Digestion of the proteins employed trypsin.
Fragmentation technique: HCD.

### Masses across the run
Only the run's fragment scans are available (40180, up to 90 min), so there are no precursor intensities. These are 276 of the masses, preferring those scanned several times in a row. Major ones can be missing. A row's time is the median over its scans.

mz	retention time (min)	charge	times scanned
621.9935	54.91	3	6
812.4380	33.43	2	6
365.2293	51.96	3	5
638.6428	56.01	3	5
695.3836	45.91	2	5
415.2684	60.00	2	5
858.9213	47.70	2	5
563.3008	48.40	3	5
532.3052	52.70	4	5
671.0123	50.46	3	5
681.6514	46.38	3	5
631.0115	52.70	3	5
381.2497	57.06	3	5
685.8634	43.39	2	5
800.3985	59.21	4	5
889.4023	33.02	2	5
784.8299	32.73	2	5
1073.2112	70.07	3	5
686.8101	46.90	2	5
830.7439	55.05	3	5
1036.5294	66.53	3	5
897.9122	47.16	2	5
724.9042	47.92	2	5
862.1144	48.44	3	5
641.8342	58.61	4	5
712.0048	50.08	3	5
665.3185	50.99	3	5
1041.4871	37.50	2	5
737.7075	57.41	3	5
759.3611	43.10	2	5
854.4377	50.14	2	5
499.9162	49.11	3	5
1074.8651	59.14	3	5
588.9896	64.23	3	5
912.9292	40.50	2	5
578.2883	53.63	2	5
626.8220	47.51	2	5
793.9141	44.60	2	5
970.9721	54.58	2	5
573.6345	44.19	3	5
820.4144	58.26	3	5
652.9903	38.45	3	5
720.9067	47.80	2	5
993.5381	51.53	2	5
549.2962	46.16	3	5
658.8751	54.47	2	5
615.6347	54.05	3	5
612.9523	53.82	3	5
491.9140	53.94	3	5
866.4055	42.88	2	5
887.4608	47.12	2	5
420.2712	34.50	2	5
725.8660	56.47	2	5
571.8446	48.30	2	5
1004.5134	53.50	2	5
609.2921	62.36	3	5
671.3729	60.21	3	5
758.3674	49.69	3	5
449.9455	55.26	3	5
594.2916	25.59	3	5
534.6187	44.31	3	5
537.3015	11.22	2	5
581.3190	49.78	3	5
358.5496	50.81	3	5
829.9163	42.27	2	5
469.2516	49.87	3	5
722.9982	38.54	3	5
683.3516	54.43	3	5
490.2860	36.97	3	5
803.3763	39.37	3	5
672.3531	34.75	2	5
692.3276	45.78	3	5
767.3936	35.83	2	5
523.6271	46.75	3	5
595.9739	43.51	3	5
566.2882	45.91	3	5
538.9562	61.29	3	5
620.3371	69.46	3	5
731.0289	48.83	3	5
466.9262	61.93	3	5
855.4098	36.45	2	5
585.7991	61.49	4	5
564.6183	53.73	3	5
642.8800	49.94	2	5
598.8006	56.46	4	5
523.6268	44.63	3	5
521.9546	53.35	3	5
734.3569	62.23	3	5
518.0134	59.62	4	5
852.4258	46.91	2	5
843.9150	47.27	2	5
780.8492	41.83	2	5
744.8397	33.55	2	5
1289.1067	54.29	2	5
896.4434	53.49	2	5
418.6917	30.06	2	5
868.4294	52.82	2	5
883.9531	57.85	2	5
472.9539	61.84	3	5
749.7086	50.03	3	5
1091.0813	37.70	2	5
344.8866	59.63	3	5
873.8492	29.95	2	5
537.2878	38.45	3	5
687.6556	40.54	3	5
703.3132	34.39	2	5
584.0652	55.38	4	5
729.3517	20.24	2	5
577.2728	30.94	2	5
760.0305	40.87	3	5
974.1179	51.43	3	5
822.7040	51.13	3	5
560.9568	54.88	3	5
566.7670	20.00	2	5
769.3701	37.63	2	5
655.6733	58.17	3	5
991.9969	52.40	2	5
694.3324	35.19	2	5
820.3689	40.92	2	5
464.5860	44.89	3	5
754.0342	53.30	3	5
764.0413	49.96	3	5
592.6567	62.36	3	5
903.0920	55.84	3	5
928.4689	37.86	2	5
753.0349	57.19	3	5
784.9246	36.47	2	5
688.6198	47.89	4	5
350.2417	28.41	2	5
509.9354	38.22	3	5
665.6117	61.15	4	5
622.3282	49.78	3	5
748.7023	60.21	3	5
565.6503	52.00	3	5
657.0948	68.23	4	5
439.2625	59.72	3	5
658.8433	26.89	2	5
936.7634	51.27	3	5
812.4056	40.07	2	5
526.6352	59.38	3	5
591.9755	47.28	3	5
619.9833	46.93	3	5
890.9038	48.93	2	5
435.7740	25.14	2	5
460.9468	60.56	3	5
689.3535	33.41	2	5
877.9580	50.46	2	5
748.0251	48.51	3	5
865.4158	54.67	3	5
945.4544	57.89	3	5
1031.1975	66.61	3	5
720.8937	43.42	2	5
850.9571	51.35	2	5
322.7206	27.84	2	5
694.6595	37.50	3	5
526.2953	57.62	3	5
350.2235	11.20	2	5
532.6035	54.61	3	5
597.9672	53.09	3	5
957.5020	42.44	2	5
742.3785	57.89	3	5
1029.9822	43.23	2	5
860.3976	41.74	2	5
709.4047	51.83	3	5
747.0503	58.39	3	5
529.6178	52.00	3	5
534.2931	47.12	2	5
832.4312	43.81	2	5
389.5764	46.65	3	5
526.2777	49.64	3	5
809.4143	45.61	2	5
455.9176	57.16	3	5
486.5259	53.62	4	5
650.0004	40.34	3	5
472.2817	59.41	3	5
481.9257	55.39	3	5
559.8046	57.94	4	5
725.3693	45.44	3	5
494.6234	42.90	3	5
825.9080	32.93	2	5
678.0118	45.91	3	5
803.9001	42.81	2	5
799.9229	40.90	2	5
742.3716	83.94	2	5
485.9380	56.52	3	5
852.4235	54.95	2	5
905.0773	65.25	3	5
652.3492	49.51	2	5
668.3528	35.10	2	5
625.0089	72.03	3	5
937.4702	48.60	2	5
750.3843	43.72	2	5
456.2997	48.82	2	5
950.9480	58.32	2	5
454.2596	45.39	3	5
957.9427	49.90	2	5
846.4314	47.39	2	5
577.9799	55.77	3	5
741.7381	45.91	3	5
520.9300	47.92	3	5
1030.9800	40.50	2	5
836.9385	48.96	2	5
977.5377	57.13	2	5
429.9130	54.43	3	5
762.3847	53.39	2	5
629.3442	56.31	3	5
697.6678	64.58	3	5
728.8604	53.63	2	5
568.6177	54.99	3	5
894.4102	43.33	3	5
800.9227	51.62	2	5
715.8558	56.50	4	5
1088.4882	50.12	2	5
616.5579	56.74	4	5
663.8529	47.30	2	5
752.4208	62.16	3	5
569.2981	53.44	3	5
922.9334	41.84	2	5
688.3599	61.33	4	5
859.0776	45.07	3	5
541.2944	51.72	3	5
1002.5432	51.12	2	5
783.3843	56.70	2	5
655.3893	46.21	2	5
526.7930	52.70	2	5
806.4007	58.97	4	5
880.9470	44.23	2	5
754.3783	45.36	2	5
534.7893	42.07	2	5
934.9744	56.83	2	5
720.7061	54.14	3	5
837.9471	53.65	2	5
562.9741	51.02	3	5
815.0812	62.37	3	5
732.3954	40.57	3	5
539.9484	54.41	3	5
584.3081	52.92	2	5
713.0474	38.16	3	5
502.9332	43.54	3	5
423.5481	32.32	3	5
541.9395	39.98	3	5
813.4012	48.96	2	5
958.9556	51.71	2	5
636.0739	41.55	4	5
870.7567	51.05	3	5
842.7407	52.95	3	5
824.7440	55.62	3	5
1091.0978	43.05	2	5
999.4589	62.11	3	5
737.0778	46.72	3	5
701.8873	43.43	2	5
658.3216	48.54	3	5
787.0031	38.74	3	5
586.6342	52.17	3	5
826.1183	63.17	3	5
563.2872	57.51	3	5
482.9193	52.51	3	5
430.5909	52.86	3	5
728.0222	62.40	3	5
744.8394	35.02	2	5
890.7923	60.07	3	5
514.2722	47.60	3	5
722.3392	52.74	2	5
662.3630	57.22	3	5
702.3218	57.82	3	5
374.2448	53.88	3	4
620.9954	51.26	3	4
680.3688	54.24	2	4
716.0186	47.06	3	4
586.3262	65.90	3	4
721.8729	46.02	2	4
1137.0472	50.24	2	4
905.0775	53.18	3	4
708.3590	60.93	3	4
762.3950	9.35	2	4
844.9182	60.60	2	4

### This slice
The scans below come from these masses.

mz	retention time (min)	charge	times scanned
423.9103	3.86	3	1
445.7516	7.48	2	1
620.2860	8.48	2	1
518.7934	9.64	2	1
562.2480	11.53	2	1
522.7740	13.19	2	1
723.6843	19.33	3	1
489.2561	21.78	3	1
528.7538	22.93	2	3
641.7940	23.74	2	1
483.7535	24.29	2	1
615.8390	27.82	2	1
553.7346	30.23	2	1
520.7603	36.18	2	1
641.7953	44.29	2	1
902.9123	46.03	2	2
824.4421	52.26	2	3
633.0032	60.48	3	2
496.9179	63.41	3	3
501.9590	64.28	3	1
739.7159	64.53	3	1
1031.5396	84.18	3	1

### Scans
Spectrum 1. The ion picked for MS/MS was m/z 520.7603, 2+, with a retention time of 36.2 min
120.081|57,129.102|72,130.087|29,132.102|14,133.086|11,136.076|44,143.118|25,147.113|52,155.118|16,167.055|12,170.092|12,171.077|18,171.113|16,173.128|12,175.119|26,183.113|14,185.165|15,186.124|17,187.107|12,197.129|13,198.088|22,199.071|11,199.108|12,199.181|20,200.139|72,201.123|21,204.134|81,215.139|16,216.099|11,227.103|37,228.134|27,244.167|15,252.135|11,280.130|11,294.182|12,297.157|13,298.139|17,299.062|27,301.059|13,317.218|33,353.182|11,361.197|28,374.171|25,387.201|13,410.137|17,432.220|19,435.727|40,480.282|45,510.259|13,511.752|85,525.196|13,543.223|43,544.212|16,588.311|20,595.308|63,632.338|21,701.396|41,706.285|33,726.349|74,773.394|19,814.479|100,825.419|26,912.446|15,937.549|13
Ranked matches:
* QSVMDYLGK | 0.99
Marked peaks:
- precursor-H2O^2, 511.75
- y2, 204.13
- y6, 726.35
- y1-H2O, 129.10
- y5, 595.31
- y1, 147.11
- y4, 480.28
- immonium Y, 136.08
- b5-H2O, 543.22
- y3, 317.22
- b6-H2O, 706.29
- y1-NH3, 130.09
- y7, 825.42
- internal-LG-CO, 143.12
- b2-H2O, 198.09
- internal-MDY, 410.14
- b3-NH3, 298.14
- y2-H2O, 186.12
- b5-NH3, 544.21
- internal-LG, 171.11
- y8, 912.45
- b3-H2O, 297.16
- y2-NH3, 187.11
- b2-NH3, 199.07
- b2, 216.10

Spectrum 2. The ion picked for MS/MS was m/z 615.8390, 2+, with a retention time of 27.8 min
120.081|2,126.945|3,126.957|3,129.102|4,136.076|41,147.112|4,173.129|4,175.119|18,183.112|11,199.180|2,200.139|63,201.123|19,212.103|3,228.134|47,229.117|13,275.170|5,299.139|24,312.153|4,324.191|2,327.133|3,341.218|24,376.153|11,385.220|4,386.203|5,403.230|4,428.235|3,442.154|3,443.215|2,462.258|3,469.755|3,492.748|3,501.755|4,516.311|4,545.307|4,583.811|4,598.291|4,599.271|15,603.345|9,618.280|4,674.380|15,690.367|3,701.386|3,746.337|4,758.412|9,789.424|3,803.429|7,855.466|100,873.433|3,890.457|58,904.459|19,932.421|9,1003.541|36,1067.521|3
Ranked matches:
* NLISEASLQQK | 0.99
Marked peaks:
- a2, 200.14
- y8, 890.46
- b2, 228.13
- y9, 1003.54
- b3, 341.22
- internal-IS, 201.12
- y6, 674.38
- internal-IS-H2O, 183.11
- y5, 603.35
- y7, 803.43
- y2, 275.17
- y3-NH3, 386.20
- internal-IS-CO, 173.13
- y3-H2O, 385.22
- y1, 147.11
- y3, 403.23
- y1-H2O, 129.10
- y4, 516.31
- y8-NH3, 873.43
- b3-NH3, 324.19

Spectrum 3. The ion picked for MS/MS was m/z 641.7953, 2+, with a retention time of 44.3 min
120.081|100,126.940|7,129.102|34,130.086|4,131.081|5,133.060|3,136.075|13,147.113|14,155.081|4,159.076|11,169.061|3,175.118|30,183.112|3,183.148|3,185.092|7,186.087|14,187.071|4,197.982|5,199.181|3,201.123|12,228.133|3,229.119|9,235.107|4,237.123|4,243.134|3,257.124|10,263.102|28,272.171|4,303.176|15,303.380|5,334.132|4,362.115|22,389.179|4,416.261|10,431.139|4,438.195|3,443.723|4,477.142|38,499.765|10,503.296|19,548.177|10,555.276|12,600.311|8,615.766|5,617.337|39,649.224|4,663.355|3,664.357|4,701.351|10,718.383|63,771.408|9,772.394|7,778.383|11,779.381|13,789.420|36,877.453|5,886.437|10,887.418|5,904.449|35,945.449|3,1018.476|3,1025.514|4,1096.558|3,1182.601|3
Ranked matches:
* C[+57.0215]AFDATNSLQR | 0.99
Marked peaks:
- immonium F, 120.08
- y6, 718.38
- y5, 617.34
- y7, 789.42
- y8, 904.45
- y1, 175.12
- internal-FD, 263.10
- y4, 503.30
- y2, 303.18
- internal-SL, 201.12
- internal-DA-CO, 159.08
- y8-H2O, 886.44
- y6-NH3, 701.35
- y3, 416.26
- y7-H2O, 771.41
- y5-NH3, 600.31
- y7-NH3, 772.39
- y8-NH3, 887.42
- y8-H2O^2, 443.72
- internal-DA, 187.07
- internal-FD-CO, 235.11
- internal-SL-H2O, 183.11

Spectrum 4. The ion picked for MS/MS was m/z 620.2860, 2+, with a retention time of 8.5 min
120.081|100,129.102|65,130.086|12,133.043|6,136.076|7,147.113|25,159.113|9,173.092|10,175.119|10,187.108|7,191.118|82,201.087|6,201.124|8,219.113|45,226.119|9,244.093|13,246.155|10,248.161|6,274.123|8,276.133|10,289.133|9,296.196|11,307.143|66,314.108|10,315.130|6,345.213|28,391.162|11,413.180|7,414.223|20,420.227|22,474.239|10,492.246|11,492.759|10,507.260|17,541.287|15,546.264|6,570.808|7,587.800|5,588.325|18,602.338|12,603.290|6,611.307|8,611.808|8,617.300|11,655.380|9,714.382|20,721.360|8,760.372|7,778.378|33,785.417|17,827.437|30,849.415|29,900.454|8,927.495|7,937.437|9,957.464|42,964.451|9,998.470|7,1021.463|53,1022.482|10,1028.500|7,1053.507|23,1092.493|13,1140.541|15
Ranked matches:
* FAGDAGTQM[+15.9949]PTK | 0.99
Marked peaks:
- immonium F, 120.08
- a2, 191.12
- y1-H2O, 129.10
- y10, 1021.46
- b2, 219.11
- y10-CH4SO, 957.46
- y7, 778.38
- y8, 849.42
- y3, 345.21
- y1, 147.11
- y7-CH4SO, 714.38
- y8-CH4SO, 785.42
- internal-AGD, 244.09
- y11, 1092.49
- y1-NH3, 130.09
- y4, 492.25
- b4, 391.16
- b3, 276.13
- y4-H2O, 474.24
- y9, 964.45
- y6, 721.36
- y11-CH4SO, 1028.50
- y7-H2O, 760.37
- y2, 248.16
- y5-NH3, 603.29
- internal-AGDA, 315.13

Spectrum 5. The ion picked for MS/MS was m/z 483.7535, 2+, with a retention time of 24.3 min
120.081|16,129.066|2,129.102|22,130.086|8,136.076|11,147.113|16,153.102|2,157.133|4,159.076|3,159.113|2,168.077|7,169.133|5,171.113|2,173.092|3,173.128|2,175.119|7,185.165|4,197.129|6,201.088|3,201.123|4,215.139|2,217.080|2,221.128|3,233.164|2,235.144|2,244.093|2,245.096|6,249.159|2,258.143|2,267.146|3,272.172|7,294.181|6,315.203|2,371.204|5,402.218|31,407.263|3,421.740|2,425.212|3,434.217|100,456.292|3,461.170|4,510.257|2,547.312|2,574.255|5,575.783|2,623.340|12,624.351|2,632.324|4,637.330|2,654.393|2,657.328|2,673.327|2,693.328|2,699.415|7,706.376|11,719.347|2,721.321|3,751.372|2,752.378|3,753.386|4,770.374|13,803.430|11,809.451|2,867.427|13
Ranked matches:
* VPM[+15.9949]SELFK | 0.99
Marked peaks:
- y7^2, 434.22
- y7-CH4SO^2, 402.22
- y1-H2O, 129.10
- immonium F, 120.08
- y1, 147.11
- y6, 770.37
- y7, 867.43
- y5, 623.34
- y7-CH4SO, 803.43
- y6-CH4SO, 706.38
- y1-NH3, 130.09
- internal-PM[+15.9949], 245.10
- y2, 294.18
- b2, 197.13
- internal-PM[+15.9949]SEL, 574.26
- a2, 169.13
- internal-PM[+15.9949]SE, 461.17
- internal-PM[+15.9949]SELF, 721.32
- y3, 407.26
- y7-H2O^2, 425.21
- internal-SE, 217.08
- b6, 673.33

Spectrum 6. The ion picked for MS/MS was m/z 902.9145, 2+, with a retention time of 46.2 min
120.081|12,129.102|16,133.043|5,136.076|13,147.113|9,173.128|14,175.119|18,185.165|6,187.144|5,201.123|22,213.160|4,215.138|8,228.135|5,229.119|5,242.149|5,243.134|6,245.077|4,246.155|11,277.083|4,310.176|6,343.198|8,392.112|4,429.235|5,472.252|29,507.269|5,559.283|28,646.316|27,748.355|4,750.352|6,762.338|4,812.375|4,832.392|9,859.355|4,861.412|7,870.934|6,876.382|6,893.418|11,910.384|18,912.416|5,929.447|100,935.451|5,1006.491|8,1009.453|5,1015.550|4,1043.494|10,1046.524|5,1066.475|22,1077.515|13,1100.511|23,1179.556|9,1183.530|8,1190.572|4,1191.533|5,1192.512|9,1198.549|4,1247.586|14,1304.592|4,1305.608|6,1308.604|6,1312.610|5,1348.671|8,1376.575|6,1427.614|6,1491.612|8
Ranked matches:
* SLLDEM[+15.9949]GNPWSSPEAR | 0.99
Marked peaks:
- y8, 929.45
- y4, 472.25
- y5, 559.28
- y6, 646.32
- y10, 1100.51
- b2, 201.12
- y1, 175.12
- a2, 173.13
- y2, 246.16
- y9, 1043.49
- y7, 832.39
- y13, 1491.61
- y13-CH4SO, 1427.61
- y12, 1376.58
- b8, 876.38
- b4, 429.24
- y8-NH3, 912.42
- internal-LD, 229.12
- internal-DE, 245.08
- b8-CH4SO, 812.38
- b8-NH3, 859.36
- internal-DEM[+15.9949], 392.11
- internal-EM[+15.9949], 277.08
- b7, 762.34

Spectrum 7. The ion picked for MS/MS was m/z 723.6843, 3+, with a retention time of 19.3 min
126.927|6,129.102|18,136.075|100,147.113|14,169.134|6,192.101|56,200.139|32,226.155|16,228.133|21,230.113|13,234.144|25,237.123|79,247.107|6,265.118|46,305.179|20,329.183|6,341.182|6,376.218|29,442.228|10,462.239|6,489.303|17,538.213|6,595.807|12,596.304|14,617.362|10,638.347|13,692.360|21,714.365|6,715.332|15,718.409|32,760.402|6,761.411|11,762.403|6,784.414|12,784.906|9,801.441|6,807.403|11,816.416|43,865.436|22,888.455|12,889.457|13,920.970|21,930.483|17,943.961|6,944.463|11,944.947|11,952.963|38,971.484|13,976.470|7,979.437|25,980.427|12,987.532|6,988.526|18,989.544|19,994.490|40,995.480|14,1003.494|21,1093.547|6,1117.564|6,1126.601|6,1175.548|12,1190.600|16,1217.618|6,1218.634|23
Ranked matches:
* YTGSEPKDTPVEM[+15.9949]TQLAASK | 0.99
Marked peaks:
- immonium Y, 136.08
- a2, 237.12
- b2, 265.12
- y15^2, 816.42
- y9, 994.49
- y18^2, 952.96
- y7, 718.41
- y4, 376.22
- y2, 234.14
- b9, 979.44
- y8, 865.44
- y18-CH4SO^2, 920.97
- y19^2, 1003.49
- y3, 305.18
- y1-H2O, 129.10
- y9-CH4SO, 930.48
- y5, 489.30
- y11, 1190.60
- internal-PK, 226.16
- y11^2 13C, 596.30
- y1, 147.11
- y19-CH4SO^2, 971.48
- internal-TQ, 230.11
- internal-PKDTPV, 638.35
- y11^2, 595.81
- b11, 1175.55
- y15-CH4SO^2, 784.41
- y18-NH3^2, 944.46
- y15-H2O^2, 807.40
- y6, 617.36
- internal-SEPK, 442.23
- y9-H2O, 976.47
- y10, 1093.55
- internal-PKD, 341.18
- y8-CH4SO, 801.44
- b5, 538.21
- y11-CH4SO, 1126.60
- b2-H2O, 247.11
- y18-H2O^2, 943.96

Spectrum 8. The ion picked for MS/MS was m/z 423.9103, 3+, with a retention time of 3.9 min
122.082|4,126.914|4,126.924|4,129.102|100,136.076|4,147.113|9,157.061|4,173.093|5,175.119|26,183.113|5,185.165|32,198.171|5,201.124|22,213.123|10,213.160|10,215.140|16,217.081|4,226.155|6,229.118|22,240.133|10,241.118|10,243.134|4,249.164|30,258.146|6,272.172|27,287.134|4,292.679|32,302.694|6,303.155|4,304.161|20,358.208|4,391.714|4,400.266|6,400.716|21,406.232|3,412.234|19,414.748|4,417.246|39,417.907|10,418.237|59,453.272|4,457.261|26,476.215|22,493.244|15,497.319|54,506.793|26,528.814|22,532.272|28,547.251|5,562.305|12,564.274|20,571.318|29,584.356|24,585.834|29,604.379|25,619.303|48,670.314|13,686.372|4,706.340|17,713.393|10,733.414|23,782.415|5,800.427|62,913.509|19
Ranked matches:
* KEVISESPKPR | 0.99
Marked peaks:
- y7, 800.43
- precursor-NH3^3, 418.24
- y4, 497.32
- internal-VI-CO, 185.17
- y5^2, 292.68
- y4^2, 249.16
- y10^2, 571.32
- y2, 272.17
- y9^2, 506.79
- y1, 175.12
- y8^2, 457.26
- y5, 584.36
- internal-IS, 201.12
- internal-EV, 229.12
- y7^2, 400.72
- y8, 913.51
- y10-H2O^2, 562.31
- y6, 713.39
- internal-VI, 213.16
- b2-H2O, 240.13
- b2-NH3, 241.12
- precursor-H2O^3, 417.91
- b2, 258.15
- y3, 400.27
- internal-PK, 226.16
- y7-H2O, 782.42
- internal-IS-H2O, 183.11
- b6, 686.37
- internal-SE, 217.08
- y7-H2O^2, 391.71
- b4-NH3, 453.27

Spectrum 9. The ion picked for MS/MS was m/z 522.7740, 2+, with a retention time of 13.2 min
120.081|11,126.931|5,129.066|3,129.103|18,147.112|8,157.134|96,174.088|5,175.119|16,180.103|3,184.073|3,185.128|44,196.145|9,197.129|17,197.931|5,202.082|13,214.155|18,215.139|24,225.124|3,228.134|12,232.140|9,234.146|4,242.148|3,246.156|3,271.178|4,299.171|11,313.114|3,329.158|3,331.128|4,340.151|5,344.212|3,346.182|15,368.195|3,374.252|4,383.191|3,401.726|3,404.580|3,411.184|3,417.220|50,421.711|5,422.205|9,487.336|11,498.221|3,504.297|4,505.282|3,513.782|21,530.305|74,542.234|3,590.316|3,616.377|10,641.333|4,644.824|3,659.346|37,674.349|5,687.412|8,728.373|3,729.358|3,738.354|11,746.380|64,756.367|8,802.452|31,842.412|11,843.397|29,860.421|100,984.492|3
Ranked matches:
* ALNSELANGR | 0.99
Marked peaks:
- y8, 860.42
- a2, 157.13
- y5, 530.31
- y7, 746.38
- y4, 417.22
- b2, 185.13
- y6, 659.35
- y8-NH3, 843.40
- y1, 175.12
- y3, 346.18
- internal-NS, 202.08
- internal-LN, 228.13
- b3, 299.17
- y8-H2O, 842.41
- y2, 232.14
- y8-NH3^2, 422.21
- y8-H2O^2, 421.71
- internal-NS-CO, 174.09
- a3, 271.18
- y6-H2O, 641.33
- y7-H2O, 728.37
- internal-NS-H2O, 184.07
- b5-NH3, 498.22
- y3-NH3, 329.16
- y7-NH3, 729.36
- b4-H2O, 368.20

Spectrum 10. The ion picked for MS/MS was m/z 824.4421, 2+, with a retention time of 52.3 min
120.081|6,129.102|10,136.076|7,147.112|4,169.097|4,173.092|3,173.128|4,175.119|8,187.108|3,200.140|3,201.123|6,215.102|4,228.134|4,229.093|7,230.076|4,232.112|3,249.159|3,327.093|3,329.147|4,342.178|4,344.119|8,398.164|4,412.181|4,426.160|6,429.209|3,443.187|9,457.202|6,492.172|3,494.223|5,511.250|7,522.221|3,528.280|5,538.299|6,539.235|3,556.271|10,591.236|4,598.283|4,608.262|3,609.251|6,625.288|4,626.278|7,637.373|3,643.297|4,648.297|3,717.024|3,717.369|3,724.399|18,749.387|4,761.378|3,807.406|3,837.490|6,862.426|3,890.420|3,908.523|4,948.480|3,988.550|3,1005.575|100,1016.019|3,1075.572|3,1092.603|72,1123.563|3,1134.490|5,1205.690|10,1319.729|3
Ranked matches:
* VDNNLSPAISVSYLR | 0.99
Marked peaks:
- y9, 1005.58
- y10, 1092.60
- y6, 724.40
- b5, 556.27
- y11, 1205.69
- b4, 443.19
- y1, 175.12
- internal-DNN, 344.12
- b6-NH3, 626.28
- internal-NN, 229.09
- immonium Y, 136.08
- internal-DNNL, 457.20
- y4, 538.30
- b4-NH3, 426.16
- y7, 837.49
- internal-LS, 201.12
- a5, 528.28
- internal-NL, 228.13
- internal-DN, 230.08
- internal-LS-CO, 173.13
- b3, 329.15
- b6, 643.30
- internal-NNL, 342.18
- y8, 908.52
- internal-PA, 169.10
- b2, 215.10
- b6-H2O, 625.29
- b5-NH3, 539.24
- internal-NL-CO, 200.14
- internal-NNLS, 429.21
- y5, 637.37
- y12, 1319.73
- y9-NH3, 988.55
- y10-NH3, 1075.57
- a2, 187.11

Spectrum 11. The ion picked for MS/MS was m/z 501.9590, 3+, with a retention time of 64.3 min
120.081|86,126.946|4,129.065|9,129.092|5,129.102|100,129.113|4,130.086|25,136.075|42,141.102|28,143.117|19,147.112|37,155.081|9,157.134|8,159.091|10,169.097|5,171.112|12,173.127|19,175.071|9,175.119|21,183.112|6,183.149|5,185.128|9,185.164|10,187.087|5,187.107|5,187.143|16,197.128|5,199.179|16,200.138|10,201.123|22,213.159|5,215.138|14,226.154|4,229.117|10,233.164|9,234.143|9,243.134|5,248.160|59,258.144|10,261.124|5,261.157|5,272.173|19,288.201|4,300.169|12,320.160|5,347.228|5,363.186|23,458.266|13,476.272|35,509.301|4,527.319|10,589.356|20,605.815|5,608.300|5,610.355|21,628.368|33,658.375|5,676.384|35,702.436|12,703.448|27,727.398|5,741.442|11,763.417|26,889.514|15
Ranked matches:
* DGIKLTLSSLIDTK | 0.99
Marked peaks:
- y1-H2O, 129.10
- y2, 248.16
- y1, 147.11
- y6, 676.38
- y4, 476.27
- b6, 628.37
- y7, 763.42
- y1-NH3, 130.09
- y3, 363.19
- b6-H2O, 610.36
- y5, 589.36
- b9^2, 458.27
- b7, 741.44
- a3, 258.14
- b5, 527.32
- y6-H2O, 658.38
- b5-H2O, 509.30

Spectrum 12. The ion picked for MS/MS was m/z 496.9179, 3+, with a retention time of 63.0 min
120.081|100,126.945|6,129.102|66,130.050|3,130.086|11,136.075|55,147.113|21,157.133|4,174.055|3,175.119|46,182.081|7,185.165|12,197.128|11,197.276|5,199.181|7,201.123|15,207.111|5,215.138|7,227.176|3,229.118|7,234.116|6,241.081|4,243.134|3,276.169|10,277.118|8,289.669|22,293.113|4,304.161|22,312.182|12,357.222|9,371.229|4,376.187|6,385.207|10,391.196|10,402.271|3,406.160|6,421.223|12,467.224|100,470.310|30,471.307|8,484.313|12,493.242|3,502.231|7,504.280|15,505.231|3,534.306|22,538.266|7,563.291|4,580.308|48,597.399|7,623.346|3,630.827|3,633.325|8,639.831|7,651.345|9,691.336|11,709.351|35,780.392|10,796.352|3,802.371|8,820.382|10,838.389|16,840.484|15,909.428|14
Ranked matches:
* FKDIFEEIYER | 0.99
Marked peaks:
- y3, 467.22
- immonium F, 120.08
- immonium Y, 136.08
- y4, 580.31
- y1, 175.12
- y5, 709.35
- y2, 304.16
- y6, 838.39
- b4, 504.28
- internal-DI-CO, 201.12
- b7, 909.43
- y5-H2O, 691.34
- y6-H2O, 820.38
- b3, 391.20
- b6, 780.39
- b2, 276.17
- b5, 651.35
- internal-FE, 277.12
- internal-DI, 229.12
- internal-EI-CO, 215.14
- y3^2, 234.12
- internal-DIF, 376.19
- internal-FEE, 406.16
- internal-YE, 293.11
- internal-EI, 243.13
- internal-DIFE, 505.23

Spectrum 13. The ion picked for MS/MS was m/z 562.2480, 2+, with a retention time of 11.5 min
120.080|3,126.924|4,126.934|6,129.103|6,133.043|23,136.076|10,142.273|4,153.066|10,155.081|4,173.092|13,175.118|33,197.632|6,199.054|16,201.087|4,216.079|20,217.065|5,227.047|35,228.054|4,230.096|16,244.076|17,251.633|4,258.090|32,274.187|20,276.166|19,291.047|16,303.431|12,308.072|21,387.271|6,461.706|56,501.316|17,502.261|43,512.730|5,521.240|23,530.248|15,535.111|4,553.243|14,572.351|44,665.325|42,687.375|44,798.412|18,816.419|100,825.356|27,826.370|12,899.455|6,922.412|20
Ranked matches:
* C[+57.0215]M[+15.9949]EDANIVR | 0.99
Marked peaks:
- y7, 816.42
- y5, 572.35
- y6, 687.38
- y1, 175.12
- a1, 133.04
- b2, 308.07
- y2, 274.19
- y7-H2O, 798.41
- y4, 501.32
- b2-CH4SO, 244.08
- precursor-CH4SO^2, 530.25
- precursor-H2O^2, 553.24
- y3, 387.27
- y8-CH4SO, 899.46

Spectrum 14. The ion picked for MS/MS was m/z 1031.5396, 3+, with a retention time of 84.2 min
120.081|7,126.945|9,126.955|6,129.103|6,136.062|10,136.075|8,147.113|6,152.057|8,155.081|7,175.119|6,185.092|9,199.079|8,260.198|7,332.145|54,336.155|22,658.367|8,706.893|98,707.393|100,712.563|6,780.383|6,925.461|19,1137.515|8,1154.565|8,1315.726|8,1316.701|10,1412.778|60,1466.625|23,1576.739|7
Ranked matches:
* VPSYLGYGNEGVDDVIPPGANLLFDVELK as its M+2 isotope | 0.90
Marked peaks:
- y13^2 13C, 707.39
- y13^2, 706.89
- y13, 1412.78
- b14, 1466.63
- internal-PS, 185.09
- y12, 1315.73
- immonium Y, 136.08
- y12^2, 658.37
- b11, 1137.52
- immonium F, 120.08
- y2, 260.20
- internal-PG, 155.08
- y1, 147.11
- b7, 780.38
- y1-H2O, 129.10

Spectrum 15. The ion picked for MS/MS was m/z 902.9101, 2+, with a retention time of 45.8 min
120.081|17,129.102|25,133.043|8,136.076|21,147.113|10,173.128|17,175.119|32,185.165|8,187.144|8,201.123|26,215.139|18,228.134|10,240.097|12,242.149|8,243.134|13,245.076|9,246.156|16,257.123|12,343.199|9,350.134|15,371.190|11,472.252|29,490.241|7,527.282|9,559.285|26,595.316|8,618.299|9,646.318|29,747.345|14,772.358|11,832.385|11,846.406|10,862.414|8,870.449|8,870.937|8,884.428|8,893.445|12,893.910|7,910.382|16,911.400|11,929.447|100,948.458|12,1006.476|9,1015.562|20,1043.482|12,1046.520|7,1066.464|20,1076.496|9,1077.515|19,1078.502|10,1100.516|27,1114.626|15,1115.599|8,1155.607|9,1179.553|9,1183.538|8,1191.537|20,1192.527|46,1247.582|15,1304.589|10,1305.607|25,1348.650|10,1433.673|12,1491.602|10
Same precursor as scan 6 and at about the same time. Shared peaks include scan 6's y4, y5, y6, y7, y8, y9, y10 and y13.
Ranked matches:
* SLLDEM[+15.9949]GNPWSSPEAR | 0.99
Marked peaks:
- y8, 929.45
- y1, 175.12
- y4, 472.25
- y6, 646.32
- y10, 1100.52
- b2, 201.12
- y5, 559.29
- a2, 173.13
- y2, 246.16
- y9, 1043.48
- y7, 832.39
- y13, 1491.60
- precursor-H2O^2, 893.91

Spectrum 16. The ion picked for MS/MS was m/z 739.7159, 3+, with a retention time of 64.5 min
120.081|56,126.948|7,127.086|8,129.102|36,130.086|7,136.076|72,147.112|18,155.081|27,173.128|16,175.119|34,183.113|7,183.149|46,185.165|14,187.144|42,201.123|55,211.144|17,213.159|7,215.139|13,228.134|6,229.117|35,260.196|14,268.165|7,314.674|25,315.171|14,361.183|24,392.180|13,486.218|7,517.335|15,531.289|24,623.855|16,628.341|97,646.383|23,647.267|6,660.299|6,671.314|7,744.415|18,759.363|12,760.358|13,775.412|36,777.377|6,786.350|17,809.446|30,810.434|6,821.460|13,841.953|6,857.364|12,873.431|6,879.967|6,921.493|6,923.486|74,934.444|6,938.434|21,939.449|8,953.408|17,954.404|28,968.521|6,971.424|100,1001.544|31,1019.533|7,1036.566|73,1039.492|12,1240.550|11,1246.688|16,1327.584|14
Ranked matches:
* GPISC[+57.0215]GVDANPLLNYESGIIK | 0.99
Marked peaks:
- b10, 971.42
- y8, 923.49
- y9, 1036.57
- immonium Y, 136.08
- internal-IS, 201.12
- internal-PI-CO, 183.15
- y3^2, 187.14
- y1-H2O, 129.10
- y7, 809.45
- b10-NH3, 954.40
- b2, 155.08
- y6, 646.38
- y1, 147.11
- b10-H2O, 953.41
- internal-PI, 211.14
- b8, 786.35
- internal-IS-CO, 173.13
- y11^2, 623.86
- y11, 1246.69
- y5, 517.34
- y2, 260.20
- a2, 127.09
- y1-NH3, 130.09
- internal-IS-H2O, 183.11
- b7, 671.31
- b3, 268.17
- y9-NH3, 1019.53
- internal-LN, 228.13
Probably mixed in: DLYANTVLSGGSTMYPGISDR (3+), giving y1 175.12, b2 229.12, b3 392.18, b7 777.38, y8 938.43, y9 1039.49

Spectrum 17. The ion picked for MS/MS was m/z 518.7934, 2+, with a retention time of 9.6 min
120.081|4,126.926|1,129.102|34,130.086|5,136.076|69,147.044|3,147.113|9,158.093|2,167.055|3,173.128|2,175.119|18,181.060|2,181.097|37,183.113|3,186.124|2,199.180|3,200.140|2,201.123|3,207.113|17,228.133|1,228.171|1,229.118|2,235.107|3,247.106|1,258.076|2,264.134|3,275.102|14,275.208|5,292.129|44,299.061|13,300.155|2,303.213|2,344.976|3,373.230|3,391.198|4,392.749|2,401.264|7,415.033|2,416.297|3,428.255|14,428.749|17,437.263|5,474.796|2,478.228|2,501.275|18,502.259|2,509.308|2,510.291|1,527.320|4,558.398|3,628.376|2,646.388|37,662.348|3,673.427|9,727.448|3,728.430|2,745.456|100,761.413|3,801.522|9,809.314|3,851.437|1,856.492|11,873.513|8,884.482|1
Ranked matches:
* YQVETLKR | 0.99
Marked peaks:
- y6, 745.46
- immonium Y, 136.08
- b2, 292.13
- y5, 646.39
- y1, 175.12
- y7-NH3^2, 428.75
- y7-H2O^2, 428.26
- b2-NH3, 275.10
- y7-NH3, 856.49
- y7, 873.51
- y7^2, 437.26
- b3, 391.20
- y6^2, 373.23
- a2, 264.13
- internal-VE-CO, 201.12
- y3, 416.30
- y6-H2O, 727.45
- y2, 303.21
- y5-H2O, 628.38
- y1-NH3, 158.09
- y6-NH3, 728.43
- internal-VE, 229.12
- internal-QV-CO, 200.14
- internal-QV, 228.13

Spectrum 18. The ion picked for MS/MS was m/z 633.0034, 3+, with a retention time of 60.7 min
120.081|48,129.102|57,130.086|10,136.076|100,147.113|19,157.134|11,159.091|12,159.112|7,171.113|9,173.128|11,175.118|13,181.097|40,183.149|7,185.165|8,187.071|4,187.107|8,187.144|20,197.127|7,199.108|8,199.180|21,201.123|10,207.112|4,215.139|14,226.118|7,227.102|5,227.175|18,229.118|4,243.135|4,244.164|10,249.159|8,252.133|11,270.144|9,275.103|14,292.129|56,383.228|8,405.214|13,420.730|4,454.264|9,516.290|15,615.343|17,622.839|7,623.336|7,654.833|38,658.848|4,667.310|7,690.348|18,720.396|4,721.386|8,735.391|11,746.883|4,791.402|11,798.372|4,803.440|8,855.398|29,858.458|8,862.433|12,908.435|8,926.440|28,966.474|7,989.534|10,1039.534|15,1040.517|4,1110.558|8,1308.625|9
Ranked matches: unidentified

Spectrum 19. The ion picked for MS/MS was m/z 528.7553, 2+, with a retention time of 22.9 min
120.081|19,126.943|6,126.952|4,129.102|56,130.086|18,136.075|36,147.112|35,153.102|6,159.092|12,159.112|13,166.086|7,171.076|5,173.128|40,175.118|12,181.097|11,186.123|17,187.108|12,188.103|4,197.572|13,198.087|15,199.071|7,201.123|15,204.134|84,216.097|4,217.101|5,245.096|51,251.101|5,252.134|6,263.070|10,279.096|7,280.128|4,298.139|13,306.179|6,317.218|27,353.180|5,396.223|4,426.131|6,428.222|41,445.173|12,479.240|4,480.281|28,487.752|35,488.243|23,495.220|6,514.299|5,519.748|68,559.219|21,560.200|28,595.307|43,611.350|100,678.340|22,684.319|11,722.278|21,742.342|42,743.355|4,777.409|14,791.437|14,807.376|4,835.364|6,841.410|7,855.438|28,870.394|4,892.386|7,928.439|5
Against scan 1, this peptide measures about 15.99 Da heavier. Shared peaks include that scan's b2, y1, y2, y3, y4 and y5. Moved by the same mass: scan 1's y6 to 742.34, y7 to 841.41, y8 to 928.44.
Ranked matches:
* QSVM[+15.9949]DYLGK | 0.99
Marked peaks:
- y2, 204.13
- precursor-H2O^2, 519.75
- y1-H2O, 129.10
- y5, 595.31
- y6, 742.34
- immonium Y, 136.08
- y1, 147.11
- b5-NH3, 560.20
- y4, 480.28
- y3, 317.22
- y6-CH4SO, 678.34
- b6-H2O, 722.28
- b5-H2O, 559.22
- y1-NH3, 130.09
- y2-H2O, 186.12
- b2-H2O, 198.09
- y7-CH4SO, 777.41
- b3-NH3, 298.14
- b4-NH3, 445.17
- y2-NH3, 187.11
- internal-M[+15.9949]D, 263.07
- y7, 841.41
- b2-NH3, 199.07
- b8-H2O, 892.39
- internal-DY, 279.10
- b7-H2O, 835.36
- internal-M[+15.9949]DY, 426.13
- y8, 928.44
- internal-DY-CO, 251.10
- a2, 188.10
- b2, 216.10

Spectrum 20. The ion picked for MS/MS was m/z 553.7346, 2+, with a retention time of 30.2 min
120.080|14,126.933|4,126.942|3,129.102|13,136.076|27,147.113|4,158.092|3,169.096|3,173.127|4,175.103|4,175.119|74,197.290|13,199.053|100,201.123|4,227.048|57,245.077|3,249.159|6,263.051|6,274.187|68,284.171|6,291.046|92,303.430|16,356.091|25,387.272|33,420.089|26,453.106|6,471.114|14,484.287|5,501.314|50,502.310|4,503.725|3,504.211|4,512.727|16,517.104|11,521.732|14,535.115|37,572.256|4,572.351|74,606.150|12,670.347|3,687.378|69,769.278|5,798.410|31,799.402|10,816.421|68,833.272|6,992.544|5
Against scan 13, the neutral mass is about 17.03 Da lighter. The peaks in common include that scan's y1, y2, y3, y4, y5, y6 and y7. Shifted by that mass: scan 13's b2 to 291.05.
Ranked matches:
* C[+39.9949]M[+15.9949]EDANIVR | 0.90
Marked peaks:
- b2, 291.05
- y1, 175.12
- y5, 572.35
- y6, 687.38
- y2, 274.19
- y7, 816.42
- b2-CH4SO, 227.05
- y4, 501.31
- b4, 535.12
- y3, 387.27
- y7-H2O, 798.41
- b3, 420.09
- b3-CH4SO, 356.09
- b4-CH4SO, 471.11
- precursor-CH4SO^2, 521.73
- b5, 606.15
- b4-H2O, 517.10
- a2, 263.05
- b7, 833.27
- y4-NH3, 484.29
- b7-CH4SO, 769.28
- internal-ED, 245.08
- y6-NH3, 670.35
- y1-NH3, 158.09

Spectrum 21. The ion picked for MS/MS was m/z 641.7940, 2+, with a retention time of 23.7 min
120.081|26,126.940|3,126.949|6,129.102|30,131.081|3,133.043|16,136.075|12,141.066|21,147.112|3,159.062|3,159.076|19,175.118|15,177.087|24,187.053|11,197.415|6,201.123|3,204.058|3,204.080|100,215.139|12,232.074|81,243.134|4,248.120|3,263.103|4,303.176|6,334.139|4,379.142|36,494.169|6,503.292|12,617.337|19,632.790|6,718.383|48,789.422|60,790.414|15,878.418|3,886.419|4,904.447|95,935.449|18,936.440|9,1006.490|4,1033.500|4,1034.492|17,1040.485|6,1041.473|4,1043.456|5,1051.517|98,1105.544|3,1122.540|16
Same precursor as scan 3, but 21 min earlier. Recurring here: scan 3's y1, y2, y4, y5, y6, y7 and y8.
Ranked matches:
* C[+57.0215]AFDATNSLQR | 0.99
Marked peaks:
- a2, 204.08
- y9, 1051.52
- y8, 904.45
- b2, 232.07
- y7, 789.42
- y6, 718.38
- b3, 379.14
- immonium F, 120.08
- y5, 617.34
- y9-NH3, 1034.49
- a1, 133.04
- y10, 1122.54
- y1, 175.12
- y4, 503.29
- b4, 494.17
- y2, 303.18
- precursor-H2O^2, 632.79
- internal-AFD, 334.14
- y9-H2O, 1033.50
- internal-FD, 263.10
- internal-SL, 201.12

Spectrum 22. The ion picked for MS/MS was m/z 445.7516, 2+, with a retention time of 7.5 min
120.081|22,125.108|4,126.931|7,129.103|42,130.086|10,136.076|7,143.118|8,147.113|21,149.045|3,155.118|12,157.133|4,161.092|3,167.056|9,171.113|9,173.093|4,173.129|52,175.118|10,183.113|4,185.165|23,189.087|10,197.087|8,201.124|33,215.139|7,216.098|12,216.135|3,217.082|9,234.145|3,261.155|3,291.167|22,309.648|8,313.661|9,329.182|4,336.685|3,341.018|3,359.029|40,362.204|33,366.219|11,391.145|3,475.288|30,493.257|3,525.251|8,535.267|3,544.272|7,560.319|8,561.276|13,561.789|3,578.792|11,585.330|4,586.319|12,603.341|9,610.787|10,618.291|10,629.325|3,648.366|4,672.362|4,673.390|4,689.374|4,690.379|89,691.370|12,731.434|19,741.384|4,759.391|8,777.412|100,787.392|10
Ranked matches:
* LSSQLAGSK | 0.99
Marked peaks:
- y8, 777.41
- y7, 690.38
- a2, 173.13
- y1-H2O, 129.10
- b2, 201.12
- y4, 362.20
- y5, 475.29
- y3, 291.17
- y1, 147.11
- internal-SQ, 216.10
- y6-NH3, 586.32
- y1-NH3, 130.09
- y6, 603.34
- y7-H2O, 672.36
- b2-H2O, 183.11
- internal-SQL, 329.18
- y4-NH3^2, 173.09
- y6-H2O, 585.33
- y7-H2O^2, 336.69
- y2, 234.15
- y2-H2O, 216.14

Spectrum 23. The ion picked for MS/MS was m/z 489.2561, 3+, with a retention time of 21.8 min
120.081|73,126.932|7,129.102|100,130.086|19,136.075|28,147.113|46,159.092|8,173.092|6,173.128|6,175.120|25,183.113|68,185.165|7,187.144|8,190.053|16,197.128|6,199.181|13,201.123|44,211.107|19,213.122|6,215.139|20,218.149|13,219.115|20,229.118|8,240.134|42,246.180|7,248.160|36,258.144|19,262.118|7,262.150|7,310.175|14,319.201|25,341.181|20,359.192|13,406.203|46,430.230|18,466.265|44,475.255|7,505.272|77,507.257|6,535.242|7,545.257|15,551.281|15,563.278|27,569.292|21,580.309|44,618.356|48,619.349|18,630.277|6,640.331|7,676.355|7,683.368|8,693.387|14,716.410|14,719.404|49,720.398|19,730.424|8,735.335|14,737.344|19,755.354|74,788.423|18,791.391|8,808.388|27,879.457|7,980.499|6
Ranked matches:
* EVEKTADLNFATK | 0.99
Marked peaks:
- y1-H2O, 129.10
- b7-H2O, 755.35
- immonium F, 120.08
- y1, 147.11
- y4, 466.27
- y5, 580.31
- a2, 201.12
- y2, 248.16
- y5-NH3, 563.28
- b5-H2O, 569.29
- internal-EKT-H2O, 341.18
- y1-NH3, 130.09
- b2-H2O, 211.11
- internal-EKTA, 430.23
- y6, 693.39
- internal-EKT, 359.19
- y7-NH3, 791.39
- b2, 229.12
- b6-H2O, 640.33
- y8, 879.46
- y9, 980.50

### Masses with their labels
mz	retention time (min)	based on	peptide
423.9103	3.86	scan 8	KEVISESPKPR
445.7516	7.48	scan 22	LSSQLAGSK
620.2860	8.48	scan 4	FAGDAGTQM[+15.9949]PTK
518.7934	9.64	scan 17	YQVETLKR
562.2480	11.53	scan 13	C[+57.0215]M[+15.9949]EDANIVR
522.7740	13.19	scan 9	ALNSELANGR
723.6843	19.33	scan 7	YTGSEPKDTPVEM[+15.9949]TQLAASK
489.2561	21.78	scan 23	EVEKTADLNFATK
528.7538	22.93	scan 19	QSVM[+15.9949]DYLGK
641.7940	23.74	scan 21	C[+57.0215]AFDATNSLQR
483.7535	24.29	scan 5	VPM[+15.9949]SELFK
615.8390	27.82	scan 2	NLISEASLQQK
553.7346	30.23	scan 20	C[+39.9949]M[+15.9949]EDANIVR
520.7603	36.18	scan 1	QSVMDYLGK
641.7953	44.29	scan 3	C[+57.0215]AFDATNSLQR
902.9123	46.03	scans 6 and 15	SLLDEM[+15.9949]GNPWSSPEAR
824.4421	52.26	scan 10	VDNNLSPAISVSYLR
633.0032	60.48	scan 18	unknown
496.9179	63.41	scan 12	FKDIFEEIYER
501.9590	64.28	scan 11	DGIKLTLSSLIDTK
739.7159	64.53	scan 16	GPISC[+57.0215]GVDANPLLNYESGIIK
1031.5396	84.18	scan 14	VPSYLGYGNEGVDDVIPPGANLLFDVELK as its M+2 isotope